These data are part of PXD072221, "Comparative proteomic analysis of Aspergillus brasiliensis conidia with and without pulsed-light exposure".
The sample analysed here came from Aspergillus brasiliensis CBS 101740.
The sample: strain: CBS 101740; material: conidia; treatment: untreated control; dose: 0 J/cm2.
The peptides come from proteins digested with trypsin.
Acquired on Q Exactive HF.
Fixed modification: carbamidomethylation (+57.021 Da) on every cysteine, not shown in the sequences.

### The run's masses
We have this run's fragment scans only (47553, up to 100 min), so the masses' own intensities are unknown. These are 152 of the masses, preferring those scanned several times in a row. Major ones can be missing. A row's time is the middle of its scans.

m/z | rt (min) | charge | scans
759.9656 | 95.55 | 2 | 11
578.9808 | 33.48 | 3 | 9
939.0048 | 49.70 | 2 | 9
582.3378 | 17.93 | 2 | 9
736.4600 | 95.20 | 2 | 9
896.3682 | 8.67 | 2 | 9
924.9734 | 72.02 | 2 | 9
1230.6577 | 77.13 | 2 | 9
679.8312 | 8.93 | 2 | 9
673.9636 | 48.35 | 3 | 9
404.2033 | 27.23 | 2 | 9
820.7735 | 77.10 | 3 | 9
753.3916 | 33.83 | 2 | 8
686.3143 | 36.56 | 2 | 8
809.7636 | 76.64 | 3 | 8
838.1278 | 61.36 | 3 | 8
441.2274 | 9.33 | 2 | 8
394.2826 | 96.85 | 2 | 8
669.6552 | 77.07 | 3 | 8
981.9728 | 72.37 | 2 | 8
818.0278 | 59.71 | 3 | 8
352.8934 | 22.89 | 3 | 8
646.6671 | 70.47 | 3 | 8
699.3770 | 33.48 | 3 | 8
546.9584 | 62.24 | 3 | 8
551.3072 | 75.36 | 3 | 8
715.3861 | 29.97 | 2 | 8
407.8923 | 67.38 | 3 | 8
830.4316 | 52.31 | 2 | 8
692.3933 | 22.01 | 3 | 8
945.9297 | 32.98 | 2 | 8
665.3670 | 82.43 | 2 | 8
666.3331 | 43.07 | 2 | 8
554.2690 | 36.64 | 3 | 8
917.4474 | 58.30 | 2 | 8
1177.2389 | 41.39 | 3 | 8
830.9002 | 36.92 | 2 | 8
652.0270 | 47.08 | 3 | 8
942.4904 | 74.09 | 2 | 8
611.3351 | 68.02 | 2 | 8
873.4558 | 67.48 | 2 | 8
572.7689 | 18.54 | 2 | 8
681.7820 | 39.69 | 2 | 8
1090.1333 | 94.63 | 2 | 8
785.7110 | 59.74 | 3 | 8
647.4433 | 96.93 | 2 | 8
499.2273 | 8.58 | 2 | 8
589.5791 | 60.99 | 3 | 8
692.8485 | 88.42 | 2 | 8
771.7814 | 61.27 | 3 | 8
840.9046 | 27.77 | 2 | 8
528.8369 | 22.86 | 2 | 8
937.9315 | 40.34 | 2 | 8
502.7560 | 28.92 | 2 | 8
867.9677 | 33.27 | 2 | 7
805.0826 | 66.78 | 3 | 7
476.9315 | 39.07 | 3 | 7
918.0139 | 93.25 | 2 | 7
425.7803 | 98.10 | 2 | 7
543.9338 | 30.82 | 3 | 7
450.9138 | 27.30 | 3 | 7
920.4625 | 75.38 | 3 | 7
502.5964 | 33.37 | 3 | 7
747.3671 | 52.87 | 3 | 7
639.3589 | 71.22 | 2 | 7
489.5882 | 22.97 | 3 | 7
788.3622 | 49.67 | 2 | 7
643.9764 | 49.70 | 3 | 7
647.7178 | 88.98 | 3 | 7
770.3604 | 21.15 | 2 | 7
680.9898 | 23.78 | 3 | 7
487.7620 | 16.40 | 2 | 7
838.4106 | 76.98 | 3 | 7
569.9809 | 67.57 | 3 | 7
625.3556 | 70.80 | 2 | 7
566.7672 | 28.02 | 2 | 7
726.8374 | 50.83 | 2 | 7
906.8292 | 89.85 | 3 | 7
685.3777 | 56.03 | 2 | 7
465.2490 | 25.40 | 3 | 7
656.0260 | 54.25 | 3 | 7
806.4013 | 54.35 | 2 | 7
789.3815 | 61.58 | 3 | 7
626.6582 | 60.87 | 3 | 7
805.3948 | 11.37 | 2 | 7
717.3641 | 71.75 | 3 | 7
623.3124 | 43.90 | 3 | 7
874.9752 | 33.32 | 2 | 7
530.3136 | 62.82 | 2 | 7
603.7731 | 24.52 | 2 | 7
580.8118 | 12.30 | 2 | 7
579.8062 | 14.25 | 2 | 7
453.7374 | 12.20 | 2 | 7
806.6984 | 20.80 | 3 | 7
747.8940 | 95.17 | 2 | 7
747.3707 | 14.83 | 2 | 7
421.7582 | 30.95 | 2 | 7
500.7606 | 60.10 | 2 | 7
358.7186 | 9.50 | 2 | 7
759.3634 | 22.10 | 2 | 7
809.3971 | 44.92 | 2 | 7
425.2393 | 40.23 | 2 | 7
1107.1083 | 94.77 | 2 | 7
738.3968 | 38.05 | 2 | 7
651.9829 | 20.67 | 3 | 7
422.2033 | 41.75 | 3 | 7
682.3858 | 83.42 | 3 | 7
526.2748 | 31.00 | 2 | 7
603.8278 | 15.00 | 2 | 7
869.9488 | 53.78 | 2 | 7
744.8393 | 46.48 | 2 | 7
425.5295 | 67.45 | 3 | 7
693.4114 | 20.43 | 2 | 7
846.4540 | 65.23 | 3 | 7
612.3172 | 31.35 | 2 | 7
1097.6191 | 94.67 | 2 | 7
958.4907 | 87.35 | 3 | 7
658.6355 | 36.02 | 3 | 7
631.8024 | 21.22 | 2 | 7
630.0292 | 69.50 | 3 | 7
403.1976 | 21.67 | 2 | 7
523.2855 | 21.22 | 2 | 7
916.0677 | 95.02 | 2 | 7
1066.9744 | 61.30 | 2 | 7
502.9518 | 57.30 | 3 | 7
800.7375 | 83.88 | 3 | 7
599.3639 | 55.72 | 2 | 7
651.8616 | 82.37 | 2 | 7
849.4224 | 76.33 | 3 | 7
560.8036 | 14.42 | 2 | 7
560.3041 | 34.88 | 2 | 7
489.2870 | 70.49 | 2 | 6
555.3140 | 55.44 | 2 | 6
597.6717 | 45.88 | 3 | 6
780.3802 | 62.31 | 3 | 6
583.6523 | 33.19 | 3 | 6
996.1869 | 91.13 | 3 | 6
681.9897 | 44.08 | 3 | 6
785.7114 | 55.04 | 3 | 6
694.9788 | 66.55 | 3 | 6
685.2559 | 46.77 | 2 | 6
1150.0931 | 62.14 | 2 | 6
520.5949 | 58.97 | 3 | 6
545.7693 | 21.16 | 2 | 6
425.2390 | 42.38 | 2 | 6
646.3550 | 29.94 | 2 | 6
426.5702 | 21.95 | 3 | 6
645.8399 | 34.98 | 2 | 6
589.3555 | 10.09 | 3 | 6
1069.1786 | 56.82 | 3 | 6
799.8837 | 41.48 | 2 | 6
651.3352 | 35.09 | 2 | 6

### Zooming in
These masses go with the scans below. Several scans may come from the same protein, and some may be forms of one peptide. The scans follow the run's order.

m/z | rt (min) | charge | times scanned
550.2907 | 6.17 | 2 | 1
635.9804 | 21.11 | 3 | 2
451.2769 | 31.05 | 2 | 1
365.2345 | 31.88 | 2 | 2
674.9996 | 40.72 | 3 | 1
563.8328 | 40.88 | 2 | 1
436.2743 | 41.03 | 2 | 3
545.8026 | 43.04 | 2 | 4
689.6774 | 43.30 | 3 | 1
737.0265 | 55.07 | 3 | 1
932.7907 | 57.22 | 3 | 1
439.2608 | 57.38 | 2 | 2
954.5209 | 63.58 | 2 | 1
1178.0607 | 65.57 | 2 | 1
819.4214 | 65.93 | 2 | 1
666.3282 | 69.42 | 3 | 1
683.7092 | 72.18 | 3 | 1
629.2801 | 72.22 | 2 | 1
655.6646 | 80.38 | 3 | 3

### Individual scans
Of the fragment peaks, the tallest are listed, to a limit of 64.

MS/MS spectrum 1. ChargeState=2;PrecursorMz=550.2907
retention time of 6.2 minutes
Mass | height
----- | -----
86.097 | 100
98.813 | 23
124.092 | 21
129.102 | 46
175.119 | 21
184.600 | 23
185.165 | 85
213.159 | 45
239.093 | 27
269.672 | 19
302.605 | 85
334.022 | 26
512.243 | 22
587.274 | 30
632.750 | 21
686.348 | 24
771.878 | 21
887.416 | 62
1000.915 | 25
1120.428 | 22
Putative peptide: IVSNVTDSHK [strong]
Protein: Large ribosomal subunit protein uL15/eL18 domain-containing protein (ASPBRDRAFT_186957, A0A1L9U752)
Annotated peaks: imm. L/I = 86.10, a2 = 185.17, y8 = 887.42, y1-H2O = 129.10, b2 = 213.16, y5 = 587.27, y6 = 686.35

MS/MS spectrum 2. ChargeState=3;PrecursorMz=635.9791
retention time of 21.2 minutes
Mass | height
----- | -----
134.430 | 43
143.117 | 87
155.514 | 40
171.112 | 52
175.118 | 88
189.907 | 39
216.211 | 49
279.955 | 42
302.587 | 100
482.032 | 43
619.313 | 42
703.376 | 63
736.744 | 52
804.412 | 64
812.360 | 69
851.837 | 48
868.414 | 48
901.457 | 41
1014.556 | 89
Putative peptide: GLIEDHHHYTGSELAAR [strong]
Protein: Glutamate synthase [NADH] (ASPBRDRAFT_195651, A0A1L9UMR5)
Annotated peaks: y1 = 175.12, a2 = 143.12, y8 = 804.41, y7 = 703.38, b2 = 171.11, y15^2+ = 868.41

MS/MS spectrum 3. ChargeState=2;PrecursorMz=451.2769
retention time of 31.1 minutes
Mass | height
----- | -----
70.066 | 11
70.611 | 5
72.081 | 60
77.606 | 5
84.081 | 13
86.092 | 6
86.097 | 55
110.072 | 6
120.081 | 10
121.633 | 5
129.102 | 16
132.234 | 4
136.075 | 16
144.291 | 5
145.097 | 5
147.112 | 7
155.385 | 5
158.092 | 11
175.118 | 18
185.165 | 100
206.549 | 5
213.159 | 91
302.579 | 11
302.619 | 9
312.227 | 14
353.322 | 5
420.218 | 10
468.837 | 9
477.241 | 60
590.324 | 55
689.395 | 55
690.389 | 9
Putative peptide: VLVLGSTGR [very strong]
Protein: Glutamate synthase [NADH] (ASPBRDRAFT_195651, A0A1L9UMR5)
Annotated peaks: a2 = 185.17, b2 = 213.16, imm. V = 72.08, y5 = 477.24, y6 = 590.32, y7 = 689.40, imm. L/I = 86.10, y1 = 175.12, b3 = 312.23, y1-NH3 = 158.09, y4 = 420.22

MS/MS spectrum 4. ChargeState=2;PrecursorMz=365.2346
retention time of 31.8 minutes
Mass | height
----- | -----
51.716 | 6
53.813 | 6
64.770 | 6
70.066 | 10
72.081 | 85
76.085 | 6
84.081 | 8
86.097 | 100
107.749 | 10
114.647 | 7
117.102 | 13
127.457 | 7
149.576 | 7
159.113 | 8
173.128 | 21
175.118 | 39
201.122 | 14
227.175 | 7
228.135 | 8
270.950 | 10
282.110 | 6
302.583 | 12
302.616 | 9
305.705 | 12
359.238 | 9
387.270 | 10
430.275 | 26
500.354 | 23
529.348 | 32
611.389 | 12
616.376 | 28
Putative peptide: LSVAALR [very strong]
Protein: Large ribosomal subunit protein uL15/eL18 domain-containing protein (ASPBRDRAFT_186957, A0A1L9U752)
Annotated peaks: imm. L/I = 86.10, imm. V = 72.08, y1 = 175.12, y5 = 529.35, y6 = 616.38, y4 = 430.28, a2 = 173.13, b2 = 201.12, y3 = 359.24

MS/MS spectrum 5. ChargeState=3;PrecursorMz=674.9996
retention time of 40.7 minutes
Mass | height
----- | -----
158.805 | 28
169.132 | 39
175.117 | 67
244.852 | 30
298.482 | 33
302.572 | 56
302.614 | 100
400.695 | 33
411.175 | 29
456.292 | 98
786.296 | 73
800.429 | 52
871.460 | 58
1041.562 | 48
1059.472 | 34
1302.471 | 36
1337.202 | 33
Putative peptide: CHLNTCPVGIATQDPALR [strong]
Protein: Glutamate synthase [NADH] (ASPBRDRAFT_195651, A0A1L9UMR5)
Annotated peaks: y4 = 456.29, b6 = 786.30, y1 = 175.12, y8 = 871.46, y7 = 800.43, y10 = 1041.56, b3 = 411.18

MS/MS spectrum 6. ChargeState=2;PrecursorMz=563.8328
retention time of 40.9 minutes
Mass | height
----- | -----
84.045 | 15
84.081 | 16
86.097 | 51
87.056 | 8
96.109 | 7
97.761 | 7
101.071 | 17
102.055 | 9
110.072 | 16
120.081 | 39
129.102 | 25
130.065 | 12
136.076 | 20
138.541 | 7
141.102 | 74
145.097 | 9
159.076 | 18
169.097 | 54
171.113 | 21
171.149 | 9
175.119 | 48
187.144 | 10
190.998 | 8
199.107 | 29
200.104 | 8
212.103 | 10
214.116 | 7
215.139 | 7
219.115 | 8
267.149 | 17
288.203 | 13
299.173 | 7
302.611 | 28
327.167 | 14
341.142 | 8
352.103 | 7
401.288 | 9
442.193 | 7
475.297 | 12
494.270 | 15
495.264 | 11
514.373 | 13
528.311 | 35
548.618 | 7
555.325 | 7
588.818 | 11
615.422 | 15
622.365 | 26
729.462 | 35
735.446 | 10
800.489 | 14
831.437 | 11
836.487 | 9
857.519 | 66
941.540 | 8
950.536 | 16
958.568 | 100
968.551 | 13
Putative peptide: APTGANTLLLR [very strong]
Protein: Large ribosomal subunit protein uL15/eL18 domain-containing protein (ASPBRDRAFT_186957, A0A1L9U752)
Annotated peaks: y9 = 958.57, a2 = 141.10, y8 = 857.52, b2 = 169.10, imm. L/I = 86.10, y1 = 175.12, y10^2+ = 528.31, y6 = 729.46, int(PT) = 199.11, int(PT-CO) = 171.11, int(TG) = 159.08, y5 = 615.42, y7 = 800.49, b4 = 327.17, y2 = 288.20, y4 = 514.37, int(TL-CO) = 187.14, y3 = 401.29, y9-NH3 = 941.54, imm. N = 87.06, precursor-NH3^2+ = 555.33, a4 = 299.17, int(TL) = 215.14

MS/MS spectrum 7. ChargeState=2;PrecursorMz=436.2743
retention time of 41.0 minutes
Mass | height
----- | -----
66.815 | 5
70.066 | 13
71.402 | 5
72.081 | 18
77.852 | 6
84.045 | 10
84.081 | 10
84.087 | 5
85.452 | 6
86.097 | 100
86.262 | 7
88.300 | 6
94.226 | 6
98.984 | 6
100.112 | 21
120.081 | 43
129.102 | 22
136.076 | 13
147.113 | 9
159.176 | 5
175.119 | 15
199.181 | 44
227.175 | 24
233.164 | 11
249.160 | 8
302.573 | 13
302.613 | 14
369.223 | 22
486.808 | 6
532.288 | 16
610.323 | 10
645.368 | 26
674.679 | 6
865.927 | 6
Putative peptide: LIIYPPR [moderate]
Protein: Glutamate synthase [NADH] (ASPBRDRAFT_195651, A0A1L9UMR5), if the peptide is right
Annotated peaks: imm. L/I = 86.10, a2 = 199.18, y5 = 645.37, b2 = 227.18, y3 = 369.22, y4 = 532.29, y1 = 175.12, imm. Y = 136.08, imm. P = 70.07

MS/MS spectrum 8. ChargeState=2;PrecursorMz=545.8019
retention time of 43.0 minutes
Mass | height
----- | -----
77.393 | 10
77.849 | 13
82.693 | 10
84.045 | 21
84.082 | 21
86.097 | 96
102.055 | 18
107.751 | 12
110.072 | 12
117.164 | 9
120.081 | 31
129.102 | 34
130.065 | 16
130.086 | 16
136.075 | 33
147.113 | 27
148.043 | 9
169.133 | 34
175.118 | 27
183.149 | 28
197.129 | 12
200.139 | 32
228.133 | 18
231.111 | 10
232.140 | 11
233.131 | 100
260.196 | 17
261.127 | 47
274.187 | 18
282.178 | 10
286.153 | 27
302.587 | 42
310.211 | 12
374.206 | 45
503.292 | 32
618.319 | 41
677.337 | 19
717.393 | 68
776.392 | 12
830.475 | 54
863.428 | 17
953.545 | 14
Putative peptide: M(ox)LLVDTVAGR [very strong]
Protein: Glutamate synthase [NADH] (ASPBRDRAFT_195651, A0A1L9UMR5)
Annotated peaks: a2 = 233.13, imm. L/I = 86.10, y7 = 717.39, y8 = 830.48, b2 = 261.13, b3 = 374.21, y6 = 618.32, y5 = 503.29, y3-NH3 = 286.15, y1 = 175.12, int(VAG) = 228.13, b2-CH4SO = 197.13, b3-CH4SO = 310.21, y2 = 232.14

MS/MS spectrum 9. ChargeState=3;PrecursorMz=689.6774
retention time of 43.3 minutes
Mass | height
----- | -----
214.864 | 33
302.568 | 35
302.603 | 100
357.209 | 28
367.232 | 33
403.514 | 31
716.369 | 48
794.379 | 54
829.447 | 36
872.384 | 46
Putative peptide: KVEMLDIEDSISDSKTEK [weak]
Protein: Glutamate synthase [NADH] (ASPBRDRAFT_195651, A0A1L9UMR5), if the peptide is right
Annotated peaks: y7 = 794.38, b6 = 716.37, b7 = 829.45, b3 = 357.21

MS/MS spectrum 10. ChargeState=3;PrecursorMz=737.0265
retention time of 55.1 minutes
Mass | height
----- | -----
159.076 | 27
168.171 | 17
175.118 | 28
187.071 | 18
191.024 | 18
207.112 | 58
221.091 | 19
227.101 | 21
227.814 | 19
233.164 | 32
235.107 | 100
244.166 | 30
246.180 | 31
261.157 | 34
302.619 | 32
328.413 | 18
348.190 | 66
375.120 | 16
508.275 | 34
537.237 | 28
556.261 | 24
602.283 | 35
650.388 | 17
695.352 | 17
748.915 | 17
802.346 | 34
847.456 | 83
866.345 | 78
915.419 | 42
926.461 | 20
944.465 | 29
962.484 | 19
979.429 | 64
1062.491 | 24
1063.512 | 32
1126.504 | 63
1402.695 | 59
Putative peptide: SAYGEGNKPELTDPELFDVK [strong]
Protein: Glutamate synthase [NADH] (ASPBRDRAFT_195651, A0A1L9UMR5)
Annotated peaks: y7 = 847.46, y12 = 1402.70, int(PELFD) = 602.28, y4 = 508.28, y9 = 1063.51, y2 = 246.18, y17^2+ = 944.47, b2 = 159.08, int(PELTD) = 556.26, y8 = 962.48

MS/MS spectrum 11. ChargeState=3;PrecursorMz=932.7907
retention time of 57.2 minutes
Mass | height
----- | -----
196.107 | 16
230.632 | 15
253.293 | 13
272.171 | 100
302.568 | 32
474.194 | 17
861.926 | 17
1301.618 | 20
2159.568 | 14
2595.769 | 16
Putative peptide: ESLDEQRVDLTHALDETTIQNDPR with an M+1 precursor [weak]
Protein: Glutamate synthase [NADH] (ASPBRDRAFT_195651, A0A1L9UMR5), if the peptide is right
Annotated peaks: y2 = 272.17, y11 = 1301.62, b15^2+ = 861.93

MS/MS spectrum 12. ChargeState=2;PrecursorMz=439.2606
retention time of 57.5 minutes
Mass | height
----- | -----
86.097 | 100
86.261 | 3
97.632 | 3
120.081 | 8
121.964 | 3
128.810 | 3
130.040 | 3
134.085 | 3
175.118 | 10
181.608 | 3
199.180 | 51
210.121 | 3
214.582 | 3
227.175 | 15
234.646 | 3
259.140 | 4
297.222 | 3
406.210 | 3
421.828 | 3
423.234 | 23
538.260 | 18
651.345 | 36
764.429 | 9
Putative peptide: ILLDFTR [very strong]
Protein: Glutamate synthase [NADH] (ASPBRDRAFT_195651, A0A1L9UMR5)
Annotated peaks: imm. L/I = 86.10, a2 = 199.18, y5 = 651.35, y3 = 423.23, y4 = 538.26, b2 = 227.18, y1 = 175.12, y6 = 764.43, imm. F = 120.08, y2-NH3 = 259.14, y3-NH3 = 406.21

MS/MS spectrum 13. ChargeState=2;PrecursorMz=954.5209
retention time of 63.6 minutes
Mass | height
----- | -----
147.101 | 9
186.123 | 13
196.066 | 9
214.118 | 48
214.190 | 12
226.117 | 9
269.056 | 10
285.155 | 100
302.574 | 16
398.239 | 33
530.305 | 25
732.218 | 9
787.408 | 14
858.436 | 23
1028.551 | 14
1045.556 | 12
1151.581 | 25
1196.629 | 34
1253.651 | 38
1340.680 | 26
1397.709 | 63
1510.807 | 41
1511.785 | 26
Putative peptide: NVAIIGSGPAGLAAADQLNR [very strong]
Protein: Glutamate synthase [NADH] (ASPBRDRAFT_195651, A0A1L9UMR5)
Annotated peaks: b3 = 285.16, y15 = 1397.71, b2 = 214.12, y16 = 1510.81, y13 = 1253.65, y12 = 1196.63, b4 = 398.24, y14 = 1340.68, y4 = 530.31, y8 = 858.44, y7 = 787.41, y10 = 1028.55, a2 = 186.12, int(GPA) = 226.12

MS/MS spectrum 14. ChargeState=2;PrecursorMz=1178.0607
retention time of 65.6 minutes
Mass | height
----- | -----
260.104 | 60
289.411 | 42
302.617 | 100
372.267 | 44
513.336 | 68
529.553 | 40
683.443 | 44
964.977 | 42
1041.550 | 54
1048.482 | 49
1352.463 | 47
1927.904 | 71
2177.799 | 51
Putative peptide: VCPAPCEGACVLGINEDPVGIK [weak]
Protein: Glutamate synthase [NADH] (ASPBRDRAFT_195651, A0A1L9UMR5), if the peptide is right
Annotated peaks: y18 = 1927.90, y5 = 513.34, b2 = 260.10, y10 = 1041.55

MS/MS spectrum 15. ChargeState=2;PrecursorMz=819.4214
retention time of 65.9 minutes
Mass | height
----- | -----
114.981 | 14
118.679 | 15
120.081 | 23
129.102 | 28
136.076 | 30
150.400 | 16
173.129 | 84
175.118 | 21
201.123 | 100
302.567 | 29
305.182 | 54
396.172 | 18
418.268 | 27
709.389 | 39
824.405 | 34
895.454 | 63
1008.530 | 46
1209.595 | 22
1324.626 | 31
Putative peptide: SLLDSNLADGAYISAK [very strong]
Protein: Glutamate synthase [NADH] (ASPBRDRAFT_195651, A0A1L9UMR5)
Annotated peaks: b2 = 201.12, a2 = 173.13, y9 = 895.45, y3 = 305.18, y10 = 1008.53, y7 = 709.39, y8 = 824.41, y13 = 1324.63, imm. Y = 136.08, y1-H2O = 129.10, y4 = 418.27, y12 = 1209.60

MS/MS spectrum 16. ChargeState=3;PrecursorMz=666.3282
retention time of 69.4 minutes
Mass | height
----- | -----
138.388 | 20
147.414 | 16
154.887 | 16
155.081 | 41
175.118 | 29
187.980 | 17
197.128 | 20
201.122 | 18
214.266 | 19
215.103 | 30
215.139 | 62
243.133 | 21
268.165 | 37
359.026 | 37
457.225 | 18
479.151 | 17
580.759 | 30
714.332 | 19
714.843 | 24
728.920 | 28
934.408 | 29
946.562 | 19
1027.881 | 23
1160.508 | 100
Putative peptide: EIVDIPGLPESGEYHWR [strong]
Protein: Glutamate synthase [NADH] (ASPBRDRAFT_195651, A0A1L9UMR5)
Annotated peaks: y9 = 1160.51, a2 = 215.14, int(PG) = 155.08, int(IPG) = 268.17, int(VD) = 215.10, y9^2+ = 580.76, y1 = 175.12, y7 = 934.41, b2 = 243.13, y12^2+ = 714.33, b4 = 457.23

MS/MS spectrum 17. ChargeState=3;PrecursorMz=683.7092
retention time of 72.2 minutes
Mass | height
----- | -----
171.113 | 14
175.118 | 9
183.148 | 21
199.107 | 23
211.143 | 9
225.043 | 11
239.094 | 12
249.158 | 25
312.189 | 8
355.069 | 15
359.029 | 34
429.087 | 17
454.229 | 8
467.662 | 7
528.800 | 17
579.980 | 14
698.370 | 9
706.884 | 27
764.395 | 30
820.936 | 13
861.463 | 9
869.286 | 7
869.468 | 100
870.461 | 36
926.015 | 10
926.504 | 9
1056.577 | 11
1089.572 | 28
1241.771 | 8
Putative peptide: TPIPIDQVEPWTEIVRR [strong]
Protein: Glutamate synthase [NADH] (ASPBRDRAFT_195651, A0A1L9UMR5)
Annotated peaks: y14^2+ = 869.47, y12^2+ = 764.40, y11^2+ = 706.88, b2 = 199.11, int(PI-CO) = 183.15, y8^2+ = 528.80, a2 = 171.11, y14^3+ = 579.98, y13^2+ = 820.94, y8 = 1056.58, y15^2+ = 926.02, int(PI) = 211.14, y1 = 175.12, y11-NH3^2+ = 698.37, int(PIDQ) = 454.23, b3 = 312.19

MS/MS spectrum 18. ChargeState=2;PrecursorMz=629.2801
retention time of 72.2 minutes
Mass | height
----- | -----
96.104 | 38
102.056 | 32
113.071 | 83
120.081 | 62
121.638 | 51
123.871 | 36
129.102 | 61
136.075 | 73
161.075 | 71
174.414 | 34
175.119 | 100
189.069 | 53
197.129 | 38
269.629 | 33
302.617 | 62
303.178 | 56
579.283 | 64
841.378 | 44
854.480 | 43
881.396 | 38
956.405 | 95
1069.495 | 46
Putative peptide: GMLDFDFEQR [very strong]
Protein: Glutamate synthase [NADH] (ASPBRDRAFT_195651, A0A1L9UMR5)
Annotated peaks: y1 = 175.12, y7 = 956.41, a2 = 161.08, y4 = 579.28, imm. F = 120.08, y2 = 303.18, b2 = 189.07, y8 = 1069.50, y6 = 841.38, imm. E = 102.06

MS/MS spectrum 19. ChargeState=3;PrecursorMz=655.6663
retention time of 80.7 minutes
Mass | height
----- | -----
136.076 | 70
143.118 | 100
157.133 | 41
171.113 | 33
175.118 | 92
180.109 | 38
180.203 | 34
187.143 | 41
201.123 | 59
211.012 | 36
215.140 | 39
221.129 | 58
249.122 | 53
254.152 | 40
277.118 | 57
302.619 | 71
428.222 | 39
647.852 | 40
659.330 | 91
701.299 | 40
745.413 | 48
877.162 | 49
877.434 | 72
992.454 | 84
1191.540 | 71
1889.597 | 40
Putative peptide: GLTFELIAQDAFAFHER [strong]
Protein: Glutamate synthase [NADH] (ASPBRDRAFT_195651, A0A1L9UMR5)
Annotated peaks: a2 = 143.12, y1 = 175.12, y5 = 659.33, y8 = 992.45, y7 = 877.43, y10 = 1191.54, int(TF-CO) = 221.13, int(FE) = 277.12, int(TF) = 249.12, int(LT-CO) = 187.14, b3-H2O = 254.15, int(LT) = 215.14, b2 = 171.11

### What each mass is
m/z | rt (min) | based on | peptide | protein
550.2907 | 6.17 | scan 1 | IVSNVTDSHK | Large ribosomal subunit protein uL15/eL18 domain-containing protein (A0A1L9U752)
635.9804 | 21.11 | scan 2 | GLIEDHHHYTGSELAAR | Glutamate synthase [NADH] (A0A1L9UMR5)
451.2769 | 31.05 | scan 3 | VLVLGSTGR | Glutamate synthase [NADH] (A0A1L9UMR5)
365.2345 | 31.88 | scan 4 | LSVAALR | Large ribosomal subunit protein uL15/eL18 domain-containing protein (A0A1L9U752)
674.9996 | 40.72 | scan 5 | CHLNTCPVGIATQDPALR | Glutamate synthase [NADH] (A0A1L9UMR5)
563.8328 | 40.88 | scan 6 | APTGANTLLLR | Large ribosomal subunit protein uL15/eL18 domain-containing protein (A0A1L9U752)
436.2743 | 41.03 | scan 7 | LIIYPPR (uncertain) | Glutamate synthase [NADH] (A0A1L9UMR5), if the peptide is right
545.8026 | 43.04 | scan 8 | M(ox)LLVDTVAGR | Glutamate synthase [NADH] (A0A1L9UMR5)
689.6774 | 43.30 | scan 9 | KVEMLDIEDSISDSKTEK (uncertain) | Glutamate synthase [NADH] (A0A1L9UMR5), if the peptide is right
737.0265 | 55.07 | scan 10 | SAYGEGNKPELTDPELFDVK | Glutamate synthase [NADH] (A0A1L9UMR5)
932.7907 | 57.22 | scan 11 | ESLDEQRVDLTHALDETTIQNDPR with an M+1 precursor (uncertain) | Glutamate synthase [NADH] (A0A1L9UMR5), if the peptide is right
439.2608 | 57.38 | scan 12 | ILLDFTR | Glutamate synthase [NADH] (A0A1L9UMR5)
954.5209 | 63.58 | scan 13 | NVAIIGSGPAGLAAADQLNR | Glutamate synthase [NADH] (A0A1L9UMR5)
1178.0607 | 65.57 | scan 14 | VCPAPCEGACVLGINEDPVGIK (uncertain) | Glutamate synthase [NADH] (A0A1L9UMR5), if the peptide is right
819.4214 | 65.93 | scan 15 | SLLDSNLADGAYISAK | Glutamate synthase [NADH] (A0A1L9UMR5)
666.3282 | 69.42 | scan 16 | EIVDIPGLPESGEYHWR | Glutamate synthase [NADH] (A0A1L9UMR5)
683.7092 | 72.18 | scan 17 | TPIPIDQVEPWTEIVRR | Glutamate synthase [NADH] (A0A1L9UMR5)
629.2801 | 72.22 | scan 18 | GMLDFDFEQR | Glutamate synthase [NADH] (A0A1L9UMR5)
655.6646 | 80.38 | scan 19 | GLTFELIAQDAFAFHER | Glutamate synthase [NADH] (A0A1L9UMR5)

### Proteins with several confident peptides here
- Scans 1, 4 and 6: 3 peptides of Large ribosomal subunit protein uL15/eL18 domain-containing protein (ASPBRDRAFT_186957, A0A1L9U752). These scans cover residues 66-75, 97-103 and 129-139 of its 190 residues.
- Scans 2, 3, 5, 8, 10, 12, 13, 15, 16, 17, 18 and 19: 12 peptides of Glutamate synthase [NADH] (ASPBRDRAFT_195651, A0A1L9UMR5). These scans cover residues 190-209, 456-465, 824-840, 846-862, 908-934, 1190-1207, 1458-1466, 1511-1534, 1760-1779 and 1884-1899 of its 2126 residues. Scans 7, 9, 11 and 14 may belong here too.